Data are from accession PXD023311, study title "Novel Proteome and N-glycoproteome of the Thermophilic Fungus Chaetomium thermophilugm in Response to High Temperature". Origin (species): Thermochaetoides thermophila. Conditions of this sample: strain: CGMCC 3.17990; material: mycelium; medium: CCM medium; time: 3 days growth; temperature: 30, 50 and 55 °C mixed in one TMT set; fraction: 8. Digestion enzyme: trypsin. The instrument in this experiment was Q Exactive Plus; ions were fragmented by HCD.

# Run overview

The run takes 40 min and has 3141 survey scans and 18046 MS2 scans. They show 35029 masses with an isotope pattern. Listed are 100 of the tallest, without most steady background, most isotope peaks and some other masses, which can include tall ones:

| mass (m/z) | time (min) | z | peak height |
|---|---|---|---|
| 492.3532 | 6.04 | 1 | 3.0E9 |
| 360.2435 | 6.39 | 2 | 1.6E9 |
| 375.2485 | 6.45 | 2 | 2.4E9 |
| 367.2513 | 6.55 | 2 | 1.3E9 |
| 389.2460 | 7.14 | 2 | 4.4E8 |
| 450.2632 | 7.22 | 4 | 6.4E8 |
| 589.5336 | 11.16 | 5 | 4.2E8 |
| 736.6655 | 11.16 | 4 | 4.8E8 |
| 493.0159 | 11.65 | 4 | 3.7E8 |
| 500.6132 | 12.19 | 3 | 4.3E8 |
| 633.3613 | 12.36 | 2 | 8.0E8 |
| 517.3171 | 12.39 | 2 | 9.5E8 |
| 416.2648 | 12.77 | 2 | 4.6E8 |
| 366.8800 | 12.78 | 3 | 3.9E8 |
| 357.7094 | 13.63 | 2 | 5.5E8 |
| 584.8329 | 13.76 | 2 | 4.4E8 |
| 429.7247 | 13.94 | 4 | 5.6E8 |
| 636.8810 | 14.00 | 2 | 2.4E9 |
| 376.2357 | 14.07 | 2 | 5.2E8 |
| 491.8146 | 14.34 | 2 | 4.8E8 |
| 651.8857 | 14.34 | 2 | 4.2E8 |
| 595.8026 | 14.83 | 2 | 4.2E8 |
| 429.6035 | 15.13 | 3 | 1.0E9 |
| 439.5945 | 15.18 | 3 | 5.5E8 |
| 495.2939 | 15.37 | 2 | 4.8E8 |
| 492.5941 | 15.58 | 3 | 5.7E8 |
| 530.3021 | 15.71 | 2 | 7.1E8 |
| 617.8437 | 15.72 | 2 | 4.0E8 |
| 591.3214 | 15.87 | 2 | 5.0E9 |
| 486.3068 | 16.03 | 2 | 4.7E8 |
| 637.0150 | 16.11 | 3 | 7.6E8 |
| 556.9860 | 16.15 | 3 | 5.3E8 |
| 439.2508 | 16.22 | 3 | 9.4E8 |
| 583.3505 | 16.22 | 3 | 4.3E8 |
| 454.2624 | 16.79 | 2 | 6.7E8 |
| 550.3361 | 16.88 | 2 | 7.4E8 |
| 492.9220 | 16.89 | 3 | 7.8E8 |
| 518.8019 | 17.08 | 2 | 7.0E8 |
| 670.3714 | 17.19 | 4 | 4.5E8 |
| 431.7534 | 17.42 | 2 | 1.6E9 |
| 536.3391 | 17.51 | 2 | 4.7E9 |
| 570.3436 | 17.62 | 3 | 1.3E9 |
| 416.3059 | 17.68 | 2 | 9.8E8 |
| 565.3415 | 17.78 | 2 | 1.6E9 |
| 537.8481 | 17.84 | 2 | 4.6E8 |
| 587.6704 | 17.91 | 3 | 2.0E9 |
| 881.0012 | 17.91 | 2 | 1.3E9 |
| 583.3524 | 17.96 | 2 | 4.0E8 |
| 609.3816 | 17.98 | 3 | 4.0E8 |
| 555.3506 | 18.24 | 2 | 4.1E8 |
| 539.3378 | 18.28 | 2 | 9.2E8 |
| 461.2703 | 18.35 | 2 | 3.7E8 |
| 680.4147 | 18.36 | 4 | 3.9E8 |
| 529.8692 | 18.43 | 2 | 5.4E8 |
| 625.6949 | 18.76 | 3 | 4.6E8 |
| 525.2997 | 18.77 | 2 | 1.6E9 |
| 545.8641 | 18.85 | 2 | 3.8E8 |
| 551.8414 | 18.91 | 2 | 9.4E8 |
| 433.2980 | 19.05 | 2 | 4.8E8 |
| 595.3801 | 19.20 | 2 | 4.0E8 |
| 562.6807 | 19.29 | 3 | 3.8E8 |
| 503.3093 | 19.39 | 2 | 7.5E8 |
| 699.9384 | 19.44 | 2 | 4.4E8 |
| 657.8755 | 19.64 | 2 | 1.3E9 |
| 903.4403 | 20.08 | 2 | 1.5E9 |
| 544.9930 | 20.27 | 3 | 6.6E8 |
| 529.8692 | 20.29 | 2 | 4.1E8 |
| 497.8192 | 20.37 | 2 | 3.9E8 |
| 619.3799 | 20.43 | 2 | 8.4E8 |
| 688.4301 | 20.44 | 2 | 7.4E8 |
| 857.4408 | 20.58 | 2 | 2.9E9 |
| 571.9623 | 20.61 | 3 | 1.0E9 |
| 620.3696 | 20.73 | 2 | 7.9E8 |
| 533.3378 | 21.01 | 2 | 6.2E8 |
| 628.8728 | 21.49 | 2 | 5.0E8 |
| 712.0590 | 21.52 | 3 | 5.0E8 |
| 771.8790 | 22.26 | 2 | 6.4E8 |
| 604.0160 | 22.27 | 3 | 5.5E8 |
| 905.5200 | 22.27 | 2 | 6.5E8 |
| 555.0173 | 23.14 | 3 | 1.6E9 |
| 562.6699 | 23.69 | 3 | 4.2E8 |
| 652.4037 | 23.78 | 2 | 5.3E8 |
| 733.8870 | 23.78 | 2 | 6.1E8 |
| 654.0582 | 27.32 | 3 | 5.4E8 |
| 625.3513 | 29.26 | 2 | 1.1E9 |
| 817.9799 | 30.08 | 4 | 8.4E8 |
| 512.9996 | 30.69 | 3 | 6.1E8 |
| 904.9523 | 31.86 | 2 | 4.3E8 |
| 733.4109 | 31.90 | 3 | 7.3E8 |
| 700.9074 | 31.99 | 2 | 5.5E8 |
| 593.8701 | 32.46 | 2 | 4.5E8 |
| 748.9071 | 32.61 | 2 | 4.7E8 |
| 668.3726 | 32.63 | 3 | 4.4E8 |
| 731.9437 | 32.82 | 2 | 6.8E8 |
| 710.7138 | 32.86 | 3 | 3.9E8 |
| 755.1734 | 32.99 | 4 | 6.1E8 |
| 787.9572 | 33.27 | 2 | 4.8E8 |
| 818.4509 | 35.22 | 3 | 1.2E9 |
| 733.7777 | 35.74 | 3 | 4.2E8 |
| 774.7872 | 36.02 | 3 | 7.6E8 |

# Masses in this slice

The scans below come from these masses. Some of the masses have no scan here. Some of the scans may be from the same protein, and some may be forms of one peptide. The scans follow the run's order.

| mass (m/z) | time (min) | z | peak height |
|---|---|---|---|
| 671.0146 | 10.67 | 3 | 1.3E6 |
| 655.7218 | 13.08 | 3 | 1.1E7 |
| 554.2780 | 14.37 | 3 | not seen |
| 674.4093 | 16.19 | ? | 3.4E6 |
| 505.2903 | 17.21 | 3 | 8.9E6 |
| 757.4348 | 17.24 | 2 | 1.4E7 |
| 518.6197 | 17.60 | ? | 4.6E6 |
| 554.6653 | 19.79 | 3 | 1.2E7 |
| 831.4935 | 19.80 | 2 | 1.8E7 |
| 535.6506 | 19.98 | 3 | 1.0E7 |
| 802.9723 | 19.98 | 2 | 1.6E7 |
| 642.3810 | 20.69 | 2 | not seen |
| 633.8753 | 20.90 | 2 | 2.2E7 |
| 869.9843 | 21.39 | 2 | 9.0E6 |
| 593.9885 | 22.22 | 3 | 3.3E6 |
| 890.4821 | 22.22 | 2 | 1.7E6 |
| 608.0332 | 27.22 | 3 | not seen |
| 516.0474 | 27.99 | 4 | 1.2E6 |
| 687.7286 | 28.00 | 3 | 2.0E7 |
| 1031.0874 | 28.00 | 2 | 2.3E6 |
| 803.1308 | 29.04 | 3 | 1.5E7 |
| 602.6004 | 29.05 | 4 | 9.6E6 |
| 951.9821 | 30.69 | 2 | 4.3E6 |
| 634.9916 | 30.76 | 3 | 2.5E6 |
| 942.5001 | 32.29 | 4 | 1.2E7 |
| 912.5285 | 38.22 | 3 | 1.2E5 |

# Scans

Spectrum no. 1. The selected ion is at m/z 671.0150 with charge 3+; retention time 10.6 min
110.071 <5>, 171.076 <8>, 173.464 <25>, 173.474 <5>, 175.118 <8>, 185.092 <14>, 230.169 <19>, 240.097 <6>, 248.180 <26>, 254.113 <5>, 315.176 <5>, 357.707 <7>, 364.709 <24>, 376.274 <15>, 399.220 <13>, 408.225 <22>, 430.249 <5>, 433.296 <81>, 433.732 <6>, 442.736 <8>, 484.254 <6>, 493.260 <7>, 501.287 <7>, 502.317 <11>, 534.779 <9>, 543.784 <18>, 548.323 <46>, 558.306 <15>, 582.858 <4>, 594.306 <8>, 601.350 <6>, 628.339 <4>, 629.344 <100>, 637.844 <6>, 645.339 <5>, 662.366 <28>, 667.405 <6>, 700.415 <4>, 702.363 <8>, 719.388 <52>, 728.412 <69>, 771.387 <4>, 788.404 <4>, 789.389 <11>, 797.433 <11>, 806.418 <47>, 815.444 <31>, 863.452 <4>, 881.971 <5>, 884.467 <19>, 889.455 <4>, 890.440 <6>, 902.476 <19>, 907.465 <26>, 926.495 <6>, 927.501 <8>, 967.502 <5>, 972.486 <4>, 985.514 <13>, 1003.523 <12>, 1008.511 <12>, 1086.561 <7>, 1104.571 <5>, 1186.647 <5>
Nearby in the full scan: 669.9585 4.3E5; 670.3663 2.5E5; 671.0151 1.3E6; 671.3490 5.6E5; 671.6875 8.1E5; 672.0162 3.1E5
Peak identities: y1 +K[TMT6plex] at 376.274, y2 +G at 433.296, y3 +N[Deamidated] at 548.323, y4 +N at 662.366, y5 +G at 719.388, y6 +S at 806.418, y7 +T at 907.465, y8 +T at 1008.511, b2 +[TMT6plex]-EA at 430.249, b3 +A at 501.287, b4 +G at 558.306, b5 +A at 629.344, b6 +V at 728.412, b7 +S at 815.444, b8 +S at 902.476, b9 +T at 1003.523, b10 +T at 1104.571, y4-NH3 at 645.339, y5-NH3 at 702.363, y6-H2O at 788.404, y6-NH3 at 789.389, y7-H2O at 889.455, y7-NH3 at 890.440, b7-H2O at 797.433, b8-H2O at 884.467, b9-H2O at 985.514, b10-H2O at 1086.561, a5 at 601.350, a6 at 700.415, tag ion at 230.169
Proposed peptide: [TMT6plex]-EAAGAVSSTTTSGNN[Deamidated]GK[TMT6plex]
Probability correct: 0.99
Protein: CID domain-containing protein (CTHT_0008420, G0S018, Chaetomium thermophilum)

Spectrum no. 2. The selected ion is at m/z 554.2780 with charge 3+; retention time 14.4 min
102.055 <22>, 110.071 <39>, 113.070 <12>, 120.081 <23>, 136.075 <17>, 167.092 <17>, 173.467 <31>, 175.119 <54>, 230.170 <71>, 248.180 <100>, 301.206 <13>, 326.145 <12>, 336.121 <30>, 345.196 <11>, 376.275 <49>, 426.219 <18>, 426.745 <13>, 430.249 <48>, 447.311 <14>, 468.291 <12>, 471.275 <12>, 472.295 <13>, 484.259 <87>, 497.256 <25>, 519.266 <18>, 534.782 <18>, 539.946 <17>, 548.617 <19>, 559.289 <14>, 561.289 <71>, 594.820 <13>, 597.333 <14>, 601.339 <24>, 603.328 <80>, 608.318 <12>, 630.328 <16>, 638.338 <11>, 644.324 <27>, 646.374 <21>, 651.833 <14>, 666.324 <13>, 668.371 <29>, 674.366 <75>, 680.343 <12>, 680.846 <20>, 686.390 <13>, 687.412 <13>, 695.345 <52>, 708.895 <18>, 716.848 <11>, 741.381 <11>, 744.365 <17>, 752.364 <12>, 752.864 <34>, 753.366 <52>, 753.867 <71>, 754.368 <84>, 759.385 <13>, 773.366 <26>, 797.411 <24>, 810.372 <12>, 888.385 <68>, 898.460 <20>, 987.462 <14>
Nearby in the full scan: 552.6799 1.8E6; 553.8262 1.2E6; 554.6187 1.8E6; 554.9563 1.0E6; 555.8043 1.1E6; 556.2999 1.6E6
Peak identities: y1 +R at 175.119, y3 +H[Carbamidomethyl]G at 426.219, y4 +A at 497.256, y5 +F at 644.324, y6 +E at 773.366, y7 +D at 888.385, y8 +V at 987.462, b1 +[TMT6plex]-A at 301.206, b4 +TSN at 603.328, b5 +A at 674.366, b3-H2O at 471.275, a5 at 646.374, Imm-E at 102.055, Imm-H at 110.071, Imm-F at 120.081, tag ion at 230.170
Proposed peptide: [TMT6plex]-ATSNAVDEFAH[Carbamidomethyl]GR
Probability correct: 0.75
Protein: Fatty acid synthase subunit alpha (CTHT_0037740, G0S866, Chaetomium thermophilum), if the peptide is right

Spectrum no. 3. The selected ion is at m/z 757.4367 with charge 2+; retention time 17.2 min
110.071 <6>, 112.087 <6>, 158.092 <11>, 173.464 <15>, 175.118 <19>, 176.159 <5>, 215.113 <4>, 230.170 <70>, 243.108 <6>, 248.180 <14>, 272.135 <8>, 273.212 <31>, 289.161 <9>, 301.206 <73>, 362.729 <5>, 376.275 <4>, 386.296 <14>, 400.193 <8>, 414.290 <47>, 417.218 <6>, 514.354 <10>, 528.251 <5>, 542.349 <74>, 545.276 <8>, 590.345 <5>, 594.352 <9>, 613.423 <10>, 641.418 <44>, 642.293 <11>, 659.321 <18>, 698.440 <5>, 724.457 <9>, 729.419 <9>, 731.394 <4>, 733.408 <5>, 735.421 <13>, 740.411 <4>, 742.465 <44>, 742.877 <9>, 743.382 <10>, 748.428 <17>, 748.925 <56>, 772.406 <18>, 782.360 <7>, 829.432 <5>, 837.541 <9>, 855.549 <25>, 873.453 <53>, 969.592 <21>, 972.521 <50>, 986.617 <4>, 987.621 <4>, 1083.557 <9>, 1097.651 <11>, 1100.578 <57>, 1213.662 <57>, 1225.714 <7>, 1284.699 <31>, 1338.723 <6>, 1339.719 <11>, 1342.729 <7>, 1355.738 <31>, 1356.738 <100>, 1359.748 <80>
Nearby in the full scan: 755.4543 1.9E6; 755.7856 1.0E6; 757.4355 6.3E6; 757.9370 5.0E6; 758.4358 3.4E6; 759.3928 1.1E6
Peak identities: y1 +R at 175.118, y3 +GG at 289.161, y4 +Q at 417.218, y5 +Q at 545.276, y6 +N at 659.321, y7 +L at 772.406, y8 +T at 873.453, y9 +V at 972.521, y10 +Q at 1100.578, y11 +L at 1213.662, b1 +[TMT6plex]-A at 301.206, b2 +L at 414.290, b3 +Q at 542.349, b4 +V at 641.418, b5 +T at 742.465, b6 +L at 855.549, b7 +N at 969.592, b8 +Q at 1097.651, b9 +Q at 1225.714, y1-NH3 at 158.092, y2-NH3 at 215.113, y3-NH3 at 272.135, y4-NH3 at 400.193, y5-NH3 at 528.251, y6-NH3 at 642.293, y10-NH3 at 1083.557, b5-H2O at 724.457, b6-H2O at 837.541, a1 at 273.212, a2 at 386.296, a3 at 514.354, a4 at 613.423, precursor-H2O++ at 748.428, precursor-NH3++ at 748.925, internal-NQ at 243.108, Imm-R-NH3 at 112.087, tag ion at 230.170
Proposed peptide: [TMT6plex]-ALQVTLNQQGGR
Probability correct: 0.99
Protein: Sulfate adenylyltransferase (MET3, G0S120, Chaetomium thermophilum)

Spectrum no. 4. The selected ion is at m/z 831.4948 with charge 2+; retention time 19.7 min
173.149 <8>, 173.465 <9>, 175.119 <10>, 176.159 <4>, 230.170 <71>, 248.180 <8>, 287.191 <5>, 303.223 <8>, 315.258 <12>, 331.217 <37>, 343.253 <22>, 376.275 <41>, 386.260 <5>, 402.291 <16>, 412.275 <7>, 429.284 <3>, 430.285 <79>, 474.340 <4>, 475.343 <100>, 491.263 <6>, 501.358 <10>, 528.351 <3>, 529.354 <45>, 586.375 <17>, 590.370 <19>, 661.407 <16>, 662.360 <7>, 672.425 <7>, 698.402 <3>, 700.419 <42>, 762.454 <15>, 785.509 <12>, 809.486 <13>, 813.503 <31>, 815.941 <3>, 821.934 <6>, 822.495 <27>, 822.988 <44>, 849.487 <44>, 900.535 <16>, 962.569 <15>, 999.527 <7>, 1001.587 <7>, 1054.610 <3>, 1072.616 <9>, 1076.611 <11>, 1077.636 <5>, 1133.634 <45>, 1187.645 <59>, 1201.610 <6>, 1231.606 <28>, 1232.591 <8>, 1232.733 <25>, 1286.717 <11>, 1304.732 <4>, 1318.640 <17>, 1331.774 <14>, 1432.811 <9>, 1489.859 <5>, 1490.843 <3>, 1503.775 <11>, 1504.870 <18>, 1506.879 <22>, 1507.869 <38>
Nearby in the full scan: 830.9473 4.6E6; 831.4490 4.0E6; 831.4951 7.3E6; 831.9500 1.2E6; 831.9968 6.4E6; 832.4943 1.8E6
Peak identities: y1 +K[TMT6plex] at 376.275, y2 +V at 475.343, y3 +D at 590.370, y4 +A at 661.407, y5 +T at 762.454, y6 +S at 849.487, y7 +I at 962.569, y8 +N at 1076.611, y9 +G at 1133.634, y11 +VV at 1331.774, b1 +[TMT6plex]-T at 331.217, b2 +V at 430.285, b3 +V at 529.354, b4 +G at 586.375, b5 +N at 700.419, b6 +I at 813.503, b7 +S at 900.535, b8 +T at 1001.587, b9 +A at 1072.616, b10 +D at 1187.645, b11 +V at 1286.717, b2-H2O at 412.275, b9-H2O at 1054.610, a1 at 303.223, a2 at 402.291, a3 at 501.358, a5 at 672.425, a6 at 785.509, precursor-H2O++ at 822.495, precursor-NH3++ at 822.988, tag ion at 230.170
Proposed peptide: [TMT6plex]-TVVGNISTADVK[TMT6plex]
Probability correct: 0.99
Protein: CBS domain-containing protein (CTHT_0048910, G0SB51, Chaetomium thermophilum)
Likely also present: [TMT6plex]-LSPGGGATEMAVSVR, 2+, precursor 830.95. Ions: y1 at 175.119, y6 at 662.360, b6 at 698.402, b9 at 999.527, b11 at 1201.610, y13 at 1231.606, y14 at 1318.640

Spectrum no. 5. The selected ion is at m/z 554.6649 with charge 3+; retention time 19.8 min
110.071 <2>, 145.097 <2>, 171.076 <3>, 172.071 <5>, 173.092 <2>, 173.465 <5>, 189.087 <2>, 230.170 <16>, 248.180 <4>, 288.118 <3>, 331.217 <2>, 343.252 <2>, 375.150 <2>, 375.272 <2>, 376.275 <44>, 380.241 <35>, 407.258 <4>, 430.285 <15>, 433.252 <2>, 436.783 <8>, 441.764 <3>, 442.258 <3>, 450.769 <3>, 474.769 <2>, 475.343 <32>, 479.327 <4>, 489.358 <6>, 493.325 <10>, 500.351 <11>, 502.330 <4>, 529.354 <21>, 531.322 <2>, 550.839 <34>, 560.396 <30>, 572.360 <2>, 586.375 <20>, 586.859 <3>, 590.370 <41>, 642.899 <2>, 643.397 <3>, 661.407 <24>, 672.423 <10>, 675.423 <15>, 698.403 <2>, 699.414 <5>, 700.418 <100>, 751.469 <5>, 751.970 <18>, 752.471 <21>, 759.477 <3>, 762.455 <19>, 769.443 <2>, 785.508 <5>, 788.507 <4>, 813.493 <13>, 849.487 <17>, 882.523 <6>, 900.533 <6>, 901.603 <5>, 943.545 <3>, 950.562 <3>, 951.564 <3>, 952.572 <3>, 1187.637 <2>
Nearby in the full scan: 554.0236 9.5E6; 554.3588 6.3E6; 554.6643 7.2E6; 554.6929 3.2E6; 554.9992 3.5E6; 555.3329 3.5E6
Same neutral mass as scan 4, at another charge and at about the same time. Shared peaks include that scan's b7, b10, y1, y2, y3, y4, y5 and y6.
Peak identities: y1 +K[TMT6plex] at 376.275, y2 +V at 475.343, y3 +D at 590.370, y4 +A at 661.407, y5 +T at 762.455, y6 +S at 849.487, b1 +[TMT6plex]-T at 331.217, b2 +V at 430.285, b3 +V at 529.354, b4 +G at 586.375, b5 +N at 700.418, b7 +IS at 900.533, b10 +TAD at 1187.637, y3-H2O at 572.360, y4-H2O at 643.397, b7-H2O at 882.523, a5 at 672.423, internal-TA-CO at 145.097, internal-ST-H2O at 171.076, internal-GN at 172.071, internal-TA at 173.092, internal-ST at 189.087, internal-TAD at 288.118, internal-STAD at 375.150, tag ion at 230.170
Proposed peptide: [TMT6plex]-TVVGNISTADVK[TMT6plex]
Probability correct: 0.99
Protein: CBS domain-containing protein (CTHT_0048910, G0SB51, Chaetomium thermophilum)

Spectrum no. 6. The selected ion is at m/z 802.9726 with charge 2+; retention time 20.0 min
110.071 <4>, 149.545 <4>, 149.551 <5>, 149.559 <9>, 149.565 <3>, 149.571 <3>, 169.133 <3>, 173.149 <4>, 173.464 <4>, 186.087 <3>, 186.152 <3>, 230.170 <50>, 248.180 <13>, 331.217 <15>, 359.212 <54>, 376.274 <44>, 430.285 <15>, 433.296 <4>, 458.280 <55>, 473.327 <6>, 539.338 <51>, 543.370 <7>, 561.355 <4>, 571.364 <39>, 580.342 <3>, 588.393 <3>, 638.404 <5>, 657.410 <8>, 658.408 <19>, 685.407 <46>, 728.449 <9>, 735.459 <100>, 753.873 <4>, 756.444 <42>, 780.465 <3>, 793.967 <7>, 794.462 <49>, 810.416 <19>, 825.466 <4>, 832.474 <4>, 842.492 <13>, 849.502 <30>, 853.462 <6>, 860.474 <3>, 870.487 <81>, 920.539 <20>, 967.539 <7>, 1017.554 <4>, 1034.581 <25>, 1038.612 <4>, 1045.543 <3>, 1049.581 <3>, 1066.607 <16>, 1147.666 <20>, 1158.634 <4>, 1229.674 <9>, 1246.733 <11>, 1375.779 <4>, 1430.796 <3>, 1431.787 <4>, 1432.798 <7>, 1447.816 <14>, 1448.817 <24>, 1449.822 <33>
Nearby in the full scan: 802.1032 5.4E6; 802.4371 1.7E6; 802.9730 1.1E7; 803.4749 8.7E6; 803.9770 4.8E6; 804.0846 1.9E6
Peak identities: y1 +K[TMT6plex] at 376.274, y2 +Y at 539.338, y3 +V at 638.404, y4 +P at 735.459, y5 +N at 849.502, y6 +A at 920.539, y7 +N at 1034.581, y8 +L at 1147.666, y9 +V at 1246.733, b1 +[TMT6plex]-E at 359.212, b2 +V at 458.280, b3 +L at 571.364, b4 +N at 685.407, b5 +A at 756.444, b6 +N at 870.487, b7 +P at 967.539, b8 +V at 1066.607, b9 +Y at 1229.674, y5-NH3 at 832.474, y7-NH3 at 1017.554, b6-NH3 at 853.462, b8-NH3 at 1049.581, a1 at 331.217, a2 at 430.285, a3 at 543.370, a4 at 657.410, a5 at 728.449, a6 at 842.492, a8 at 1038.612, precursor-H2O++ at 793.967, precursor-NH3++ at 794.462, internal-NA at 186.087, tag ion at 230.170
Proposed peptide: [TMT6plex]-EVLNANPVYK[TMT6plex]
Probability correct: 0.99
Protein: Fatty acid synthase subunit alpha (CTHT_0037740, G0S866, Chaetomium thermophilum)

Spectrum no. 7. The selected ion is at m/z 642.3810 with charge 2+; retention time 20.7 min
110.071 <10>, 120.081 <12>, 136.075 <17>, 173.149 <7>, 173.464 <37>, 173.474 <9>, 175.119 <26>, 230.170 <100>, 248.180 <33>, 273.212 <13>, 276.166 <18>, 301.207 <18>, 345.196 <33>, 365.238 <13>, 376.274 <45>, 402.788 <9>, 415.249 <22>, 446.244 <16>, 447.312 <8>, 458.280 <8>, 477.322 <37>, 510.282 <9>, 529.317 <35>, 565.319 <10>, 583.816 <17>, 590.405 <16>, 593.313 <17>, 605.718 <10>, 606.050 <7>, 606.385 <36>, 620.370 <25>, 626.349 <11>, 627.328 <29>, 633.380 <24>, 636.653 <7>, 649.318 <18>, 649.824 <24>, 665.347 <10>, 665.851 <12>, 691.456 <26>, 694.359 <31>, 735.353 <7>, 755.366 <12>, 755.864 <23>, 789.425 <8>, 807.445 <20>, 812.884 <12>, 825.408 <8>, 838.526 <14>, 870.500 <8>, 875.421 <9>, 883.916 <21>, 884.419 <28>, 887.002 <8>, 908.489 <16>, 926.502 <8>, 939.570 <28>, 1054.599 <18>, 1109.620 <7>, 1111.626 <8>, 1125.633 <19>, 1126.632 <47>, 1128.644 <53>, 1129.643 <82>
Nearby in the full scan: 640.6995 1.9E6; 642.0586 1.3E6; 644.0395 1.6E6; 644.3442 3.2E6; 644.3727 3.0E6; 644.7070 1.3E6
Peak identities: y1 +K[TMT6plex] at 376.274, y2 +T at 477.322, y3 +I at 590.405, y4 +T at 691.456, y5 +F at 838.526, y6 +T at 939.570, b1 +[TMT6plex]-D at 345.196, b2 +T at 446.244, b3 +F at 593.313, b4 +T at 694.359, b5 +I at 807.445, b6 +T at 908.489, b5-H2O at 789.425, a3 at 565.319, precursor-H2O++ at 633.380, Imm-F at 120.081, tag ion at 230.170
Proposed peptide: [TMT6plex]-DTFTITK[TMT6plex]
Probability correct: 0.99
Protein: Mediator complex subunit 15 KIX domain-containing protein (CTHT_0070460, G0SHL5, Chaetomium thermophilum)

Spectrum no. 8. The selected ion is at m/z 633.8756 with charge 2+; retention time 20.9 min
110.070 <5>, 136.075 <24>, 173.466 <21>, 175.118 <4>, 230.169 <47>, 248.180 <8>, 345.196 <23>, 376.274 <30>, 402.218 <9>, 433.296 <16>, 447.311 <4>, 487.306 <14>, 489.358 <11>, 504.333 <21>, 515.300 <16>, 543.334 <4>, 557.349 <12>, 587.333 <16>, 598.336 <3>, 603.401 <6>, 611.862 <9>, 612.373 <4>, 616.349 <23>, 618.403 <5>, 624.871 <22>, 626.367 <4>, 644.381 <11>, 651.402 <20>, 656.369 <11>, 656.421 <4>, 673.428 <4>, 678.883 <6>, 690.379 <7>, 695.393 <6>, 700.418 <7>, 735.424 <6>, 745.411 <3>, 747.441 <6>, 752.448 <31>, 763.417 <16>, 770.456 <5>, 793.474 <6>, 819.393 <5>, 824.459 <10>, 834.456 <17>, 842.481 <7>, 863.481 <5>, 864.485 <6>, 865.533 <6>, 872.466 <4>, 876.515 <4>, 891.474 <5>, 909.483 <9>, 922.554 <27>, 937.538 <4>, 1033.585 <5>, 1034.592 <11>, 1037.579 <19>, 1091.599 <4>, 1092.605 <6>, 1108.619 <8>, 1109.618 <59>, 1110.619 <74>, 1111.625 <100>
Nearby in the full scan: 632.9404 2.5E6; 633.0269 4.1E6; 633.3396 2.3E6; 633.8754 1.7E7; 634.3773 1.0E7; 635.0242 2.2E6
Peak identities: y1 +K[TMT6plex] at 376.274, y2 +G at 433.296, y3 +A at 504.333, y4 +F at 651.402, y5 +T at 752.448, y6 +L at 865.533, y7 +G at 922.554, b1 +[TMT6plex]-D at 345.196, b2 +G at 402.218, b3 +L at 515.300, b4 +T at 616.349, b5 +F at 763.417, b6 +A at 834.456, b7 +G at 891.474, y5-NH3 at 735.424, b4-H2O at 598.336, b5-H2O at 745.411, a3 at 487.306, a7 at 863.481, precursor-H2O++ at 624.871, tag ion at 230.169
Proposed peptide: [TMT6plex]-DGLTFAGK[TMT6plex]
Probability correct: 0.99
Protein: Fatty acid synthase subunit alpha (CTHT_0037740, G0S866, Chaetomium thermophilum)

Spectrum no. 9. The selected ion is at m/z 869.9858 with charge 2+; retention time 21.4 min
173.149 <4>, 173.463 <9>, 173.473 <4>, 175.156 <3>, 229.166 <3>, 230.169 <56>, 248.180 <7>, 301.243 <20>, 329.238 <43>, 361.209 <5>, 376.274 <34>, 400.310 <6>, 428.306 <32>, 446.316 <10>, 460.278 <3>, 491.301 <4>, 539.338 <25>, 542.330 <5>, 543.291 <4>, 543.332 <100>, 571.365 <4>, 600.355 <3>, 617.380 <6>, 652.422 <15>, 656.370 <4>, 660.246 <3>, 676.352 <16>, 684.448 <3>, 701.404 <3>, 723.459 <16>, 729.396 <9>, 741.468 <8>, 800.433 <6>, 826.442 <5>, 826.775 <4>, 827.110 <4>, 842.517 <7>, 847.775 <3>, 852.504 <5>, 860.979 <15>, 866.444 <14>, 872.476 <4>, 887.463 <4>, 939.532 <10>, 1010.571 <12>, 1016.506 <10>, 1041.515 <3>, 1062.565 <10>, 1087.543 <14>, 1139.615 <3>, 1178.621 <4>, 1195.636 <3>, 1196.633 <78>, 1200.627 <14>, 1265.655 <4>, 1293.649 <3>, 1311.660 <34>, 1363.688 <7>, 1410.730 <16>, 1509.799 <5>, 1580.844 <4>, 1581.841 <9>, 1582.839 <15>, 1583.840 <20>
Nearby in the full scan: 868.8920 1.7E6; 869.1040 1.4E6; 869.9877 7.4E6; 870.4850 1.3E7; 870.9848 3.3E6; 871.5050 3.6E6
Peak identities: y1 +K[TMT6plex] at 376.274, y2 +Y at 539.338, y3 +L at 652.422, y4 +A at 723.459, y5 +E at 852.504, y6 +S at 939.532, y7 +A at 1010.571, y8 +E at 1139.615, y9 +G at 1196.633, y10 +N[Deamidated] at 1311.660, y11 +V at 1410.730, b1 +[TMT6plex]-V at 329.238, b2 +V at 428.306, b3 +N[Deamidated] at 543.332, b4 +G at 600.355, b5 +E at 729.396, b6 +A at 800.433, b7 +S at 887.463, b8 +E at 1016.506, b9 +A at 1087.543, b10 +L at 1200.627, b11 +Y at 1363.688, y9-H2O at 1178.621, y10-H2O at 1293.649, a1 at 301.243, a2 at 400.310, a5 at 701.404, precursor-H2O++ at 860.979, tag ion at 230.169
Proposed peptide: [TMT6plex]-VVN[Deamidated]GEASEALYK[TMT6plex]
Probability correct: 0.99
Protein: Fatty acid synthase subunit alpha (CTHT_0037740, G0S866, Chaetomium thermophilum)

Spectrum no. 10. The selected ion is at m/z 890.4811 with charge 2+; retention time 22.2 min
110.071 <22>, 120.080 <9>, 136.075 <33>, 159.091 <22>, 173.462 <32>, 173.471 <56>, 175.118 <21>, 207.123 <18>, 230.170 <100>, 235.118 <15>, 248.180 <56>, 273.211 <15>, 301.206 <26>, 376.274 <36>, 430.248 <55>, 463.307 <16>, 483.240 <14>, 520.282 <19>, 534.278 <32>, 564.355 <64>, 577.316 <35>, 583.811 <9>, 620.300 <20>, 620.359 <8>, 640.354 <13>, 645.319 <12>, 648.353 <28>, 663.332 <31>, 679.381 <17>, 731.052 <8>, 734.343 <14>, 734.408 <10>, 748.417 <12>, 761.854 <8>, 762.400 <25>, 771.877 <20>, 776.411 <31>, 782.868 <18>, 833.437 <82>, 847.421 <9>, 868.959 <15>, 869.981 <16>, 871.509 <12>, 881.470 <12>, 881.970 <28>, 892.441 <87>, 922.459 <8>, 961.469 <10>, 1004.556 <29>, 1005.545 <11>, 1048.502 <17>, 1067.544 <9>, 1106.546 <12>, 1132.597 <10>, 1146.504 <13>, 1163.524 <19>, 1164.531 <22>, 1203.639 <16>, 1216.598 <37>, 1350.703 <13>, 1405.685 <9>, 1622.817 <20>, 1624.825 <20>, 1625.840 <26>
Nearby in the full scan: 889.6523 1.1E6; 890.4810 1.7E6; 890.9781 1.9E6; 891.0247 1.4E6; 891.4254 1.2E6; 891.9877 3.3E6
Peak identities: y1 +K[TMT6plex] at 376.274, y2 +S at 463.307, y3 +T at 564.355, y4 +D at 679.381, y8 at 1132.597, y9 +A at 1203.639, y10 +F at 1350.703, b1 +[TMT6plex]-A at 301.206, b2 +E at 430.248, b3 +F at 577.316, b4 +A at 648.353, b5 +Q at 776.411, b9 at 1216.598, y6-H2O at 871.509, a1 at 273.211, a4 at 620.359, a5 at 748.417, precursor-H2O++ at 881.470, precursor-NH3++ at 881.970, Imm-F at 120.080, tag ion at 230.170
Proposed peptide: [TMT6plex]-AEFAQDPLDTSK[TMT6plex]
Probability correct: 0.99
Protein: CID domain-containing protein (CTHT_0008420, G0S018, Chaetomium thermophilum)

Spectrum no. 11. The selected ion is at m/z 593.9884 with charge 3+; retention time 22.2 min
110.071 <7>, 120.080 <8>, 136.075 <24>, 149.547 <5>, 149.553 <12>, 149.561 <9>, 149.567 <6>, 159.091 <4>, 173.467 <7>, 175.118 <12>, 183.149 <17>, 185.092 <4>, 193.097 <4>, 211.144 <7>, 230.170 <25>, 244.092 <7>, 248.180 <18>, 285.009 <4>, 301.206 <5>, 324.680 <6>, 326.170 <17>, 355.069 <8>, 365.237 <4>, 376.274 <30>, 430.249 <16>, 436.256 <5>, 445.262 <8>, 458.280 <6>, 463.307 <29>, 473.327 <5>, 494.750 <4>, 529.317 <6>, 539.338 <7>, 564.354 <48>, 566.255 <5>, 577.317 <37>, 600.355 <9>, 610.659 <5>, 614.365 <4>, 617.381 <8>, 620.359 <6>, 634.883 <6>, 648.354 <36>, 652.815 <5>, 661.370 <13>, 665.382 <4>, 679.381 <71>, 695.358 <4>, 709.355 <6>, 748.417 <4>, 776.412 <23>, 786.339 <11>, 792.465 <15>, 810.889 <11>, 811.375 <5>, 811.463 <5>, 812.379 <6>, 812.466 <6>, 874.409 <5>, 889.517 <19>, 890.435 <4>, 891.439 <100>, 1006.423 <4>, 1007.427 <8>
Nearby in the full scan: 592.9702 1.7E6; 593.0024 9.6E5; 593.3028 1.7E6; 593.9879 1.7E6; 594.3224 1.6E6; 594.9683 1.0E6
The same neutral mass as scan 10, in a different charge state and at about the same time. Shared peaks include scan 10's b2, b3, b4, b5, y1, y2, y3 and y4.
Peak identities: y1 +K[TMT6plex] at 376.274, y2 +S at 463.307, y3 +T at 564.354, y4 +D at 679.381, y5 +L at 792.465, y6 +P at 889.517, y6++ at 445.262, b1 +[TMT6plex]-A at 301.206, b2 +E at 430.249, b3 +F at 577.317, b4 +A at 648.354, b5 +Q at 776.412, b6 +D at 891.439, y4-H2O at 661.370, y6-H2O++ at 436.256, b6-NH3 at 874.409, a4 at 620.359, a5 at 748.417, internal-PL-CO at 183.149, internal-PL at 211.144, internal-QD at 244.092, internal-DPL at 326.170, Imm-F at 120.080, tag ion at 230.170
Proposed peptide: [TMT6plex]-AEFAQDPLDTSK[TMT6plex]
Probability correct: 0.99
Protein: CID domain-containing protein (CTHT_0008420, G0S018, Chaetomium thermophilum)

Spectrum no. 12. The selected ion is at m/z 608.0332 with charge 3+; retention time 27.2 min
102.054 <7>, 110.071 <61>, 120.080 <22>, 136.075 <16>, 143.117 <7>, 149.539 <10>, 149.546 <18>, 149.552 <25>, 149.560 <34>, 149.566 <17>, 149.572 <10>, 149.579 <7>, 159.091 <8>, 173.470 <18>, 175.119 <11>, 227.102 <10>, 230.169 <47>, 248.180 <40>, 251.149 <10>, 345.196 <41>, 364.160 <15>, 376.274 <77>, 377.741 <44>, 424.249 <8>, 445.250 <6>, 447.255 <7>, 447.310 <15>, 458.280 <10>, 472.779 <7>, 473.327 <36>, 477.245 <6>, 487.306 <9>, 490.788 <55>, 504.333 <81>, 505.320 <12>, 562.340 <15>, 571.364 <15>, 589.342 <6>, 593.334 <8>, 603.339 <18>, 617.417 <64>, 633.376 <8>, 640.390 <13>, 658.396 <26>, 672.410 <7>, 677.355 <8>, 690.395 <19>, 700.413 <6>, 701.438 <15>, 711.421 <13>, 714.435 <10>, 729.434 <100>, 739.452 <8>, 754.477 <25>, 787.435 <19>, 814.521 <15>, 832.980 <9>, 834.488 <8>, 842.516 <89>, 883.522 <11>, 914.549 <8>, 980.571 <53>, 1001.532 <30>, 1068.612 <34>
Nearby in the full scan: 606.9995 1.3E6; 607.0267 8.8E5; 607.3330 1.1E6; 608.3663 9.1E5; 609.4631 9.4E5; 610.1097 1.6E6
Peak identities: y1 +K[TMT6plex] at 376.274, y2 +Q at 504.333, y3 +L at 617.417, y4 +H at 754.477, y4++ at 377.741, y5 +E at 883.522, y6 +P at 980.571, y6++ at 490.788, y11++ at 739.452, b1 +[TMT6plex]-N[Deamidated] at 345.196, b2 +L at 458.280, b3 +L at 571.364, b4 +S at 658.396, b5 +A at 729.434, b6 +I at 842.516, b8 +PE at 1068.612, b9++ +H at 603.339, y2-NH3 at 487.306, b4-H2O at 640.390, b5-H2O at 711.421, a5 at 701.438, a6 at 814.521, internal-PE at 227.102, internal-HL at 251.149, internal-PEH at 364.160, internal-IPEH at 477.245, Imm-E at 102.054, Imm-H at 110.071, tag ion at 230.169
Proposed peptide: [TMT6plex]-N[Deamidated]LLSAIPEHLQK[TMT6plex]
Probability correct: 0.99
Protein: Cysteine synthase 1 (CTHT_0069910, G0SHG2, Chaetomium thermophilum)

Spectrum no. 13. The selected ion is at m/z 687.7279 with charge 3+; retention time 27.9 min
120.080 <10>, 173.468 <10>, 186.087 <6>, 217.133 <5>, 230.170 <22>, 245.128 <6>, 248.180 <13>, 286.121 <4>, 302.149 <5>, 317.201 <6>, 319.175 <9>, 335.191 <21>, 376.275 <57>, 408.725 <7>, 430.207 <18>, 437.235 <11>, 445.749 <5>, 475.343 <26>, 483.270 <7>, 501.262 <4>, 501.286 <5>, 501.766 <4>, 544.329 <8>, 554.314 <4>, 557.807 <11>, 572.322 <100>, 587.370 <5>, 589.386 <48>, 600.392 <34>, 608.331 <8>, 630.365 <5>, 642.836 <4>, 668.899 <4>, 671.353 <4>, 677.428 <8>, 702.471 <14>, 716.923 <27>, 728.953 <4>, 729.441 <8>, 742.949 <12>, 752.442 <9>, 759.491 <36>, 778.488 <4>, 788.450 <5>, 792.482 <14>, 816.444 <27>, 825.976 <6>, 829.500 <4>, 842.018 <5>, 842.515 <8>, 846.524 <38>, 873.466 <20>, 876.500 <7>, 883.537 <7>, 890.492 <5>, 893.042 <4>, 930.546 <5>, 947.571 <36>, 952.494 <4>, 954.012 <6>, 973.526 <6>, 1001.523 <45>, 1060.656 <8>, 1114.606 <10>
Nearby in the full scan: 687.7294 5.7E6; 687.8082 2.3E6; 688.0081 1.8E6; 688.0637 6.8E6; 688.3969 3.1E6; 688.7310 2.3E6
Peak identities: y1 +K[TMT6plex] at 376.275, y2 +V at 475.343, y3 +N at 589.386, y4 +L at 702.471, y5 +G at 759.491, y6 +S at 846.524, y7 +T at 947.571, y8 +L at 1060.656, b1 +[TMT6plex]-S at 317.201, b3 +PS at 501.286, b4 +A at 572.322, b6 +PF at 816.444, b7 +G at 873.466, b8 +Q at 1001.523, b9 +L at 1114.606, y6-NH3 at 829.500, y7-NH3 at 930.546, b3-H2O at 483.270, b4-H2O at 554.314, a4 at 544.329, a6 at 788.450, a8 at 973.526, internal-GQ at 186.087, internal-PF-CO at 217.133, internal-PF at 245.128, internal-PFG at 302.149, internal-PFGQ at 430.207, Imm-F at 120.080, tag ion at 230.170
Proposed peptide: [TMT6plex]-SPSAPFGQLTSGLNVK[TMT6plex]
Probability correct: 0.99
Protein: AMP-dependent synthetase/ligase domain-containing protein (CTHT_0028540, G0S7R4, Chaetomium thermophilum)

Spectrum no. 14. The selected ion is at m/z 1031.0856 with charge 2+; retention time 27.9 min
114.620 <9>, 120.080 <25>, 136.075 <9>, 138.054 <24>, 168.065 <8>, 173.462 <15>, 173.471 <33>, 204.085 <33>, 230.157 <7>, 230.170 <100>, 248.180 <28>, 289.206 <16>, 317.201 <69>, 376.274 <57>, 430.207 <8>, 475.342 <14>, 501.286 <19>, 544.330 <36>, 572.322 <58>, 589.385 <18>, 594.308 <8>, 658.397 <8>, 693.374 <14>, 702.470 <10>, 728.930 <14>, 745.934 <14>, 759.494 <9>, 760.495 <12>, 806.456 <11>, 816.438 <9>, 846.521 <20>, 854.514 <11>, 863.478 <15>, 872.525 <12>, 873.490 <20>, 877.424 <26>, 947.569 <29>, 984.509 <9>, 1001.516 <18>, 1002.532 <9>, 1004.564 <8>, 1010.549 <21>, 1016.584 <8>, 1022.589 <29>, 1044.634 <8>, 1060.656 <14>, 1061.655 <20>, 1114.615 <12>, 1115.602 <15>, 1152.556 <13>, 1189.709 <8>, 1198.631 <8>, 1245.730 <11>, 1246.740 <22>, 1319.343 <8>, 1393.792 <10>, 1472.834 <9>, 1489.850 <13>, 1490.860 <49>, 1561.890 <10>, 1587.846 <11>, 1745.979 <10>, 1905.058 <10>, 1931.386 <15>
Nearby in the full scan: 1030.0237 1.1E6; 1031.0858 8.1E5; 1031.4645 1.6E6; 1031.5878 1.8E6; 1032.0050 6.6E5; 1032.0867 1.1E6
Same neutral mass as scan 13, at another charge and at about the same time. Shared peaks include scan 13's y1, y2, y3, y4, y5, y6, y7 and y8.
Peak identities: y1 +K[TMT6plex] at 376.274, y2 +V at 475.342, y3 +N at 589.385, y4 +L at 702.470, y5 +G at 759.494, y6 +S at 846.521, y7 +T at 947.569, y8 +L at 1060.656, y10 +GQ at 1245.730, y12 +PF at 1489.850, b1 +[TMT6plex]-S at 317.201, b3 +PS at 501.286, b4 +A at 572.322, b6 +PF at 816.438, b8 +GQ at 1001.516, b9 +L at 1114.615, y12-NH3 at 1472.834, b10-NH3 at 1198.631, a1 at 289.206, a4 at 544.330, internal-PFGQ at 430.207, Imm-F at 120.080, tag ion at 230.170
Proposed peptide: [TMT6plex]-SPSAPFGQLTSGLNVK[TMT6plex]
Probability correct: 0.99
Protein: AMP-dependent synthetase/ligase domain-containing protein (CTHT_0028540, G0S7R4, Chaetomium thermophilum)

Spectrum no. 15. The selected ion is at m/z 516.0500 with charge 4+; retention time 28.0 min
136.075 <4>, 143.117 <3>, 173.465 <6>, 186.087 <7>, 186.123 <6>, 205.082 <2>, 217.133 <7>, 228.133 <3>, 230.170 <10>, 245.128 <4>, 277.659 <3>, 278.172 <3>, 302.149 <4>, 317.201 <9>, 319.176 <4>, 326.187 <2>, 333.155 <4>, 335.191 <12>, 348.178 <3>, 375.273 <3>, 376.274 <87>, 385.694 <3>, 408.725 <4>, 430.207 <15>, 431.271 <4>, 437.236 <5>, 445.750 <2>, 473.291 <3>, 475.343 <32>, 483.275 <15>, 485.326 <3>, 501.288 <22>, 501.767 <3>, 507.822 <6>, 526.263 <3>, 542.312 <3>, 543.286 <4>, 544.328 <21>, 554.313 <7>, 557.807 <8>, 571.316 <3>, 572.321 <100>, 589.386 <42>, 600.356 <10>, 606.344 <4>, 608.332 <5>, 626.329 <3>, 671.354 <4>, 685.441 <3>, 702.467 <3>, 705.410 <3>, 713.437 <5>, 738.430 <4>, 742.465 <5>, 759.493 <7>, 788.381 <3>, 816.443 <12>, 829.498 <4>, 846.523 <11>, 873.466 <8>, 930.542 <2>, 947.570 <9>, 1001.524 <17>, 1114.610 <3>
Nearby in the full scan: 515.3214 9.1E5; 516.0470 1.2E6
The same neutral mass as scan 13, at another charge and at about the same time. Recurring here: scan 13's b9, y1, y2, y3, y4, y5, y6 and y7.
Peak identities: y1 +K[TMT6plex] at 376.274, y2 +V at 475.343, y3 +N at 589.386, y4 +L at 702.467, y5 +G at 759.493, y6 +S at 846.523, y7 +T at 947.570, b1 +[TMT6plex]-S at 317.201, b3 +PS at 501.288, b4 +A at 572.321, b6 +PF at 816.443, b7 +G at 873.466, b8 +Q at 1001.524, b9 +L at 1114.610, y4-NH3 at 685.441, y5-NH3 at 742.465, y6-NH3 at 829.498, y7-NH3 at 930.542, b3-H2O at 483.275, b4-H2O at 554.313, a3 at 473.291, a4 at 544.328, internal-GQ at 186.087, internal-PF-CO at 217.133, internal-LN at 228.133, internal-PF at 245.128, internal-PFG at 302.149, internal-FGQ at 333.155, internal-PFGQ at 430.207, tag ion at 230.170
Proposed peptide: [TMT6plex]-SPSAPFGQLTSGLNVK[TMT6plex]
Probability correct: 0.99
Protein: AMP-dependent synthetase/ligase domain-containing protein (CTHT_0028540, G0S7R4, Chaetomium thermophilum)

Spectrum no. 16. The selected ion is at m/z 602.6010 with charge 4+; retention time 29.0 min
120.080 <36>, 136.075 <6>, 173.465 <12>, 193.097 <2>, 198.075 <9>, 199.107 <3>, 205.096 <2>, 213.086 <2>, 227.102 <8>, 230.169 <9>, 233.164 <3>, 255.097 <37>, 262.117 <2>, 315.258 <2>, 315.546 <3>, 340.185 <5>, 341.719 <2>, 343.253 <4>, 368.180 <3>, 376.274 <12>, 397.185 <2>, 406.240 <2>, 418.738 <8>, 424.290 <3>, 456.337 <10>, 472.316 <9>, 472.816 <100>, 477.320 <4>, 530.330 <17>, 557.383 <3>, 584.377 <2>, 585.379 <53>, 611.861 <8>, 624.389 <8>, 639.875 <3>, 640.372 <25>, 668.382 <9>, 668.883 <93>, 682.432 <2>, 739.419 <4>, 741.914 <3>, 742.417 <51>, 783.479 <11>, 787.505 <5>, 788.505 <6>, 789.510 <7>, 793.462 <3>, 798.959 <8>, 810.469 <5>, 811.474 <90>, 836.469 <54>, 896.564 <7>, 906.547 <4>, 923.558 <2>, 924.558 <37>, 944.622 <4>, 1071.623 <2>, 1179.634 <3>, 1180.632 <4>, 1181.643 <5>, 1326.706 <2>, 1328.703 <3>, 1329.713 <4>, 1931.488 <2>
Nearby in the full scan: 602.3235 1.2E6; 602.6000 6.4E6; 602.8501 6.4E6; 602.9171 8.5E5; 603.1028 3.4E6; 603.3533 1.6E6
Peak identities: y1 +K[TMT6plex] at 376.274, y3++ +NK[TMT6plex] at 424.290, y4 +P at 944.622, y4++ at 472.816, y4+++ at 315.546, y5++ +D at 530.330, y6++ +Y at 611.861, y7++ +G at 640.372, y8++ +G at 668.883, y9++ +F at 742.417, y10++ +L at 798.959, b1 +[TMT6plex]-L at 343.253, b2 +I at 456.337, b3 +E at 585.379, b4 +P at 682.432, b5 +E at 811.474, b6 +L at 924.558, b7 +F at 1071.623, b5-H2O at 793.462, b6-H2O at 906.547, a1 at 315.258, a3 at 557.383, a5 at 783.479, a6 at 896.564, internal-EP-CO at 199.107, internal-FG at 205.096, internal-DP at 213.086, internal-EP at 227.102, internal-FGG at 262.117, internal-IEP at 340.185, Imm-F at 120.080, Imm-Y at 136.075, tag ion at 230.169
Proposed peptide: [TMT6plex]-LIEPELFGGYDPNK[TMT6plex]K[TMT6plex]
Probability correct: 0.99
Protein: Fatty acid synthase subunit alpha (CTHT_0037740, G0S866, Chaetomium thermophilum)

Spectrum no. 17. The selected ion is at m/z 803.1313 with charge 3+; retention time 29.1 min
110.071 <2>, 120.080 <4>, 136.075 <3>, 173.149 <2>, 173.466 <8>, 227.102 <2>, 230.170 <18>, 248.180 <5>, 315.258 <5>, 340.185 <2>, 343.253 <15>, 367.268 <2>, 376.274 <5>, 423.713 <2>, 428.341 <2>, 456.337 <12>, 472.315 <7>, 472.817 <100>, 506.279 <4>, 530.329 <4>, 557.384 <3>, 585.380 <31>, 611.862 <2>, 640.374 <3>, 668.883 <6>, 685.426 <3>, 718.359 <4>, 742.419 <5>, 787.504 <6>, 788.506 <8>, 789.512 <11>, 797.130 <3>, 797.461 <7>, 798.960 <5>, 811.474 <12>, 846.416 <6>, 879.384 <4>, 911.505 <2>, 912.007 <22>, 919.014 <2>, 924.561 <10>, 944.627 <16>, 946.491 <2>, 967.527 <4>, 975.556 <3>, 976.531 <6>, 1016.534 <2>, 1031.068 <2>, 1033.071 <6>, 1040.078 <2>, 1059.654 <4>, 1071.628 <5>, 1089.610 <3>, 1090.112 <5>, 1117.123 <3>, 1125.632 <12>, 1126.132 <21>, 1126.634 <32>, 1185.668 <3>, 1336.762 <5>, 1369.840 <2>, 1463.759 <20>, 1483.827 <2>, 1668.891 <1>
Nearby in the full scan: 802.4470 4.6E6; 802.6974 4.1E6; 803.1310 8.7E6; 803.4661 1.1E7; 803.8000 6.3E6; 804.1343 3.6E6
Same neutral mass as scan 16, at another charge and at about the same time. Recurring here: that scan's y4, y4++, y5++, y6++, y7++, y8++, y9++ and y10++.
Peak identities: y1 +K[TMT6plex] at 376.274, y2++ +K[TMT6plex] at 367.268, y4 +PN at 944.627, y4++ at 472.817, y5 +D at 1059.654, y5++ at 530.329, y6++ +Y at 611.862, y7++ +G at 640.374, y8 +G at 1336.762, y8++ at 668.883, y9 +F at 1483.827, y9++ at 742.419, y10++ +L at 798.960, y12++ +PE at 912.007, y13++ +E at 976.531, y14++ +I at 1033.071, b1 +[TMT6plex]-L at 343.253, b2 +I at 456.337, b3 +E at 585.380, b5 +PE at 811.474, b6 +L at 924.561, b7 +F at 1071.628, b9 +GG at 1185.668, b11 +YD at 1463.759, y13-H2O++ at 967.527, a1 at 315.258, a2 at 428.341, a3 at 557.384, precursor-H2O+++ at 797.130, precursor-NH3+++ at 797.461, internal-EP at 227.102, internal-IEP at 340.185, Imm-F at 120.080, Imm-Y at 136.075, tag ion at 230.170
Proposed peptide: [TMT6plex]-LIEPELFGGYDPNK[TMT6plex]K[TMT6plex]
Probability correct: 0.99
Protein: Fatty acid synthase subunit alpha (CTHT_0037740, G0S866, Chaetomium thermophilum)

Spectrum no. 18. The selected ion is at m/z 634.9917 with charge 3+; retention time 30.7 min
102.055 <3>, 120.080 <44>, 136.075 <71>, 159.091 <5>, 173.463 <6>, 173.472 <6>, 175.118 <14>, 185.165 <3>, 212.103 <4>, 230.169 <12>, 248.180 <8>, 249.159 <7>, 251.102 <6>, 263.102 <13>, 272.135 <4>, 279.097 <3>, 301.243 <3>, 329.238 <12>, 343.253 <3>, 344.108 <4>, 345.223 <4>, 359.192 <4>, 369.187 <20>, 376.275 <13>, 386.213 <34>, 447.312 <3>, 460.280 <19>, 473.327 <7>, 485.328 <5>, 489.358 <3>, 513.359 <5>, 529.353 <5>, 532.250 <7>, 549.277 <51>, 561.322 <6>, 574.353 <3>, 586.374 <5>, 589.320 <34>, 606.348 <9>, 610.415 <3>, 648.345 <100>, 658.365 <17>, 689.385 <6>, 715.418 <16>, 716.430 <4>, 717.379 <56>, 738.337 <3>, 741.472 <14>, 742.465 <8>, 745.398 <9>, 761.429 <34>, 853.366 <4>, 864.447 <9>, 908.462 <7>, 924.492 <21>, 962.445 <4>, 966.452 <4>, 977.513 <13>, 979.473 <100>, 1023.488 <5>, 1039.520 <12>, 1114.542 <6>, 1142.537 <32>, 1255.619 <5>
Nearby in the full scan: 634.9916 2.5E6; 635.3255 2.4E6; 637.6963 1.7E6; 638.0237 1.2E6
Peak identities: y1 +R at 175.118, y3 +PN at 386.213, y4 +Y at 549.277, y5 +V at 648.345, y6 +I at 761.429, y7 +Y at 924.492, y8 +D at 1039.520, b1 +[TMT6plex]-V at 329.238, b2 +M at 460.280, b3 +E at 589.320, b4 +Q at 717.379, b5 +F at 864.447, b6 +D at 979.473, b7 +Y at 1142.537, b8 +I at 1255.619, y2-NH3 at 272.135, y3-NH3 at 369.187, y4-NH3 at 532.250, b6-NH3 at 962.445, a1 at 301.243, a3 at 561.322, a4 at 689.385, a7 at 1114.542, internal-PN at 212.103, internal-DY-CO at 251.102, internal-FD at 263.102, internal-DY at 279.097, Imm-E at 102.055, Imm-F at 120.080, Imm-Y at 136.075, tag ion at 230.169
Proposed peptide: [TMT6plex]-VMEQFDYIVYPNR
Probability correct: 0.99
Protein: Fatty acid synthase subunit alpha (CTHT_0037740, G0S866, Chaetomium thermophilum)

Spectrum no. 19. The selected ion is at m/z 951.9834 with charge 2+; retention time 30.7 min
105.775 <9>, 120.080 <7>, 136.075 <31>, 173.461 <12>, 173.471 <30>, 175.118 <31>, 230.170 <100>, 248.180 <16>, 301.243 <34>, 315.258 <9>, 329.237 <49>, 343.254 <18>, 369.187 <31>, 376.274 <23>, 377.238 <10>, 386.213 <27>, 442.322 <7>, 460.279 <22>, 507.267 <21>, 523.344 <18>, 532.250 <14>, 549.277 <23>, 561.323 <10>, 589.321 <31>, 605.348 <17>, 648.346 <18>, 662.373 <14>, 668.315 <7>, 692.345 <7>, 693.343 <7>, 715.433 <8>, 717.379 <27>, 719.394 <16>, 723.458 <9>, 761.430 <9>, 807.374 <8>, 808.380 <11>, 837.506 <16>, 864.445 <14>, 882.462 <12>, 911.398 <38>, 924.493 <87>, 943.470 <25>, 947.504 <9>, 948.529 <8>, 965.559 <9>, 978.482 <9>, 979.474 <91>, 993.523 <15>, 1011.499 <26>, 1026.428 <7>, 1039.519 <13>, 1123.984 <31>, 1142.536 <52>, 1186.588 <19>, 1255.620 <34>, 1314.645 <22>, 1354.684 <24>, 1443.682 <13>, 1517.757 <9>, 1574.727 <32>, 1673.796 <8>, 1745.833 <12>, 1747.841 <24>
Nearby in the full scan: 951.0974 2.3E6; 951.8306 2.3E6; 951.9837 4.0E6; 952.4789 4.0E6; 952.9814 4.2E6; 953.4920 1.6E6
Same neutral mass as scan 18, at another charge and at about the same time. Recurring here: that scan's b8, y1, y3, y4, y5, y6, y7 and y8.
Peak identities: y1 +R at 175.118, y3 +PN at 386.213, y4 +Y at 549.277, y5 +V at 648.346, y6 +I at 761.430, y7 +Y at 924.493, y8 +D at 1039.519, y9 +F at 1186.588, y10 +Q at 1314.645, y11 +E at 1443.682, y12 +M at 1574.727, b1 +[TMT6plex]-V at 329.237, b2 +M at 460.279, b3 +E at 589.321, b4 +Q at 717.379, b5 +F at 864.445, b6 +D at 979.474, b7 +Y at 1142.536, b8 +I at 1255.620, b9 +V at 1354.684, b10 +Y at 1517.757, y3-NH3 at 369.187, y4-NH3 at 532.250, a1 at 301.243, a3 at 561.323, precursor-NH3++ at 943.470, Imm-F at 120.080, Imm-Y at 136.075, tag ion at 230.170
Proposed peptide: [TMT6plex]-VMEQFDYIVYPNR
Probability correct: 0.99
Protein: Fatty acid synthase subunit alpha (CTHT_0037740, G0S866, Chaetomium thermophilum)
Likely also present: [TMT6plex]-M[Oxidation]TALGYEIDTTSSGTLQNSLFK[TMT6plex], 3+, precursor 951.16. Ions: y1 at 376.274, y2 at 523.344, b4 at 662.373, b5 at 719.394, y4 at 723.458, y5 at 837.506, b6 at 882.462, y6 at 965.559, b7 at 1011.499

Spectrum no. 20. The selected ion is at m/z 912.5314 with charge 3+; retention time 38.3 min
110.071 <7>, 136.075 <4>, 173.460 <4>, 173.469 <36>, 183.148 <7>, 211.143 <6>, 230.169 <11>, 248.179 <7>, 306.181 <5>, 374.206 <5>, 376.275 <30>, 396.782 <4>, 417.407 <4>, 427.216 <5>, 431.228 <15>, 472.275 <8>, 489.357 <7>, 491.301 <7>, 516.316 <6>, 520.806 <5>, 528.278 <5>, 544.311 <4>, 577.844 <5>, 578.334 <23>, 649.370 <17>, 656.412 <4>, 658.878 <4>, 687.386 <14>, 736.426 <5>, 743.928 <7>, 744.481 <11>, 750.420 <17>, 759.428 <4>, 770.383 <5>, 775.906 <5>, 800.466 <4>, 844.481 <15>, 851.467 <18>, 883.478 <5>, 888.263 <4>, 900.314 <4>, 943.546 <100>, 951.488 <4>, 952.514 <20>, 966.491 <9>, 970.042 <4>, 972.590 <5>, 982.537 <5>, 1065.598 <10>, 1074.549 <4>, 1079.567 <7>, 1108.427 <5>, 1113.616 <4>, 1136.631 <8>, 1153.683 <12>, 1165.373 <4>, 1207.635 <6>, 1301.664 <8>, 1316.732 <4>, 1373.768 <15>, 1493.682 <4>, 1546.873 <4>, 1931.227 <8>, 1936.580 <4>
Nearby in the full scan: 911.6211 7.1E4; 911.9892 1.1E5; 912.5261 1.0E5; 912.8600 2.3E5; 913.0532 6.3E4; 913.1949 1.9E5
Peak identities: y1 +K[TMT6plex] at 376.275, y2 +D at 491.301, y3 +S at 578.334, y4 +A at 649.370, y5 +T at 750.420, y6 +T at 851.467, y7 +T at 952.514, y8 +L at 1065.598, y9 +A at 1136.631, b4 at 656.412, b6 +MG at 844.481, b7 +V at 943.546, b9 +PI at 1153.683, b11 +YG at 1373.768, internal-PI-CO at 183.148, internal-PI at 211.143, internal-PIY at 374.206, internal-PIYG at 431.228, internal-PIYGI at 544.311, Imm-Y at 136.075, tag ion at 230.169
Proposed peptide: [TMT6plex]-LALEMGVPIYGILALTTTASDK[TMT6plex]
Probability correct: 0.90
Protein: Fatty acid synthase subunit alpha (CTHT_0037740, G0S866, Chaetomium thermophilum)

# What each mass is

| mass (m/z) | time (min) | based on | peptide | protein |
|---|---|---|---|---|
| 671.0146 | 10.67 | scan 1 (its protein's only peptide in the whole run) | [TMT6plex]-EAAGAVSSTTTSGNN[Deamidated]GK[TMT6plex] | CID domain-containing protein (G0S018) (rests on one peptide) |
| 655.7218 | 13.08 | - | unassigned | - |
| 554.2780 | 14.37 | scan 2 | [TMT6plex]-ATSNAVDEFAH[Carbamidomethyl]GR (uncertain) | Fatty acid synthase subunit alpha (G0S866), if the peptide is right |
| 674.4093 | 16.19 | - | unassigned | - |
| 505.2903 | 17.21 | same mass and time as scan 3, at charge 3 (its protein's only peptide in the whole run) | [TMT6plex]-ALQVTLNQQGGR | MET3 (rests on one peptide) |
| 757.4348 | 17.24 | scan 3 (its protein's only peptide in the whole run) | [TMT6plex]-ALQVTLNQQGGR | MET3 (rests on one peptide) |
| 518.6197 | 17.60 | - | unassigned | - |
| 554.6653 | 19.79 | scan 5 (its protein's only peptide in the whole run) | [TMT6plex]-TVVGNISTADVK[TMT6plex] | CBS domain-containing protein (G0SB51) (rests on one peptide) |
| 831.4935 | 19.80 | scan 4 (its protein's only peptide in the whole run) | [TMT6plex]-TVVGNISTADVK[TMT6plex] | CBS domain-containing protein (G0SB51) (rests on one peptide) |
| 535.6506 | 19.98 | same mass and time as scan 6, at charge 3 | [TMT6plex]-EVLNANPVYK[TMT6plex] | Fatty acid synthase subunit alpha (G0S866) |
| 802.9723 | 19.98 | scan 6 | [TMT6plex]-EVLNANPVYK[TMT6plex] | Fatty acid synthase subunit alpha (G0S866) |
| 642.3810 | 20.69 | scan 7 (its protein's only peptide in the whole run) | [TMT6plex]-DTFTITK[TMT6plex] | Mediator complex subunit 15 KIX domain-containing protein (G0SHL5) (rests on one peptide) |
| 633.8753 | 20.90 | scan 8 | [TMT6plex]-DGLTFAGK[TMT6plex] | Fatty acid synthase subunit alpha (G0S866) |
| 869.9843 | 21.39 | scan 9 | [TMT6plex]-VVN[Deamidated]GEASEALYK[TMT6plex] | Fatty acid synthase subunit alpha (G0S866) |
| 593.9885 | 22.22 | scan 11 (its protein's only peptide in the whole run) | [TMT6plex]-AEFAQDPLDTSK[TMT6plex] | CID domain-containing protein (G0S018) (rests on one peptide) |
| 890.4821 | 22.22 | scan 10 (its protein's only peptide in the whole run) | [TMT6plex]-AEFAQDPLDTSK[TMT6plex] | CID domain-containing protein (G0S018) (rests on one peptide) |
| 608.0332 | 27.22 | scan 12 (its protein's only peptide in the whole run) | [TMT6plex]-N[Deamidated]LLSAIPEHLQK[TMT6plex] | Cysteine synthase 1 (G0SHG2) (rests on one peptide) |
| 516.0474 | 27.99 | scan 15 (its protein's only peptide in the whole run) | [TMT6plex]-SPSAPFGQLTSGLNVK[TMT6plex] | AMP-dependent synthetase/ligase domain-containing protein (G0S7R4) (rests on one peptide) |
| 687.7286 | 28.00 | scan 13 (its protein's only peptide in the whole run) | [TMT6plex]-SPSAPFGQLTSGLNVK[TMT6plex] | AMP-dependent synthetase/ligase domain-containing protein (G0S7R4) (rests on one peptide) |
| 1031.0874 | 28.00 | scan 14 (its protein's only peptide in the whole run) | [TMT6plex]-SPSAPFGQLTSGLNVK[TMT6plex] | AMP-dependent synthetase/ligase domain-containing protein (G0S7R4) (rests on one peptide) |
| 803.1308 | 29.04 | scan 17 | [TMT6plex]-LIEPELFGGYDPNK[TMT6plex]K[TMT6plex] | Fatty acid synthase subunit alpha (G0S866) |
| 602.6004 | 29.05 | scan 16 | [TMT6plex]-LIEPELFGGYDPNK[TMT6plex]K[TMT6plex] | Fatty acid synthase subunit alpha (G0S866) |
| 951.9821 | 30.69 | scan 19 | [TMT6plex]-VMEQFDYIVYPNR | Fatty acid synthase subunit alpha (G0S866) |
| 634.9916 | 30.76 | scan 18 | [TMT6plex]-VMEQFDYIVYPNR | Fatty acid synthase subunit alpha (G0S866) |
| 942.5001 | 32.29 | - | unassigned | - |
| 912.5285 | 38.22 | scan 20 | [TMT6plex]-LALEMGVPIYGILALTTTASDK[TMT6plex] | Fatty acid synthase subunit alpha (G0S866) |

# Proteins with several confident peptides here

- Scans 1, 10 and 11: 2 peptides of CID domain-containing protein (CTHT_0008420, G0S018, Chaetomium thermophilum). These scans cover residues 274-285 and 743-759 of its 781 residues.
- Scans 6, 8, 9, 16, 17, 18, 19 and 20: 6 peptides of Fatty acid synthase subunit alpha (CTHT_0037740, G0S866, Chaetomium thermophilum). These scans cover residues 479-488, 641-648, 937-948, 1075-1089, 1362-1383 and 1590-1602 of its 1865 residues. Scan 2 may belong here too.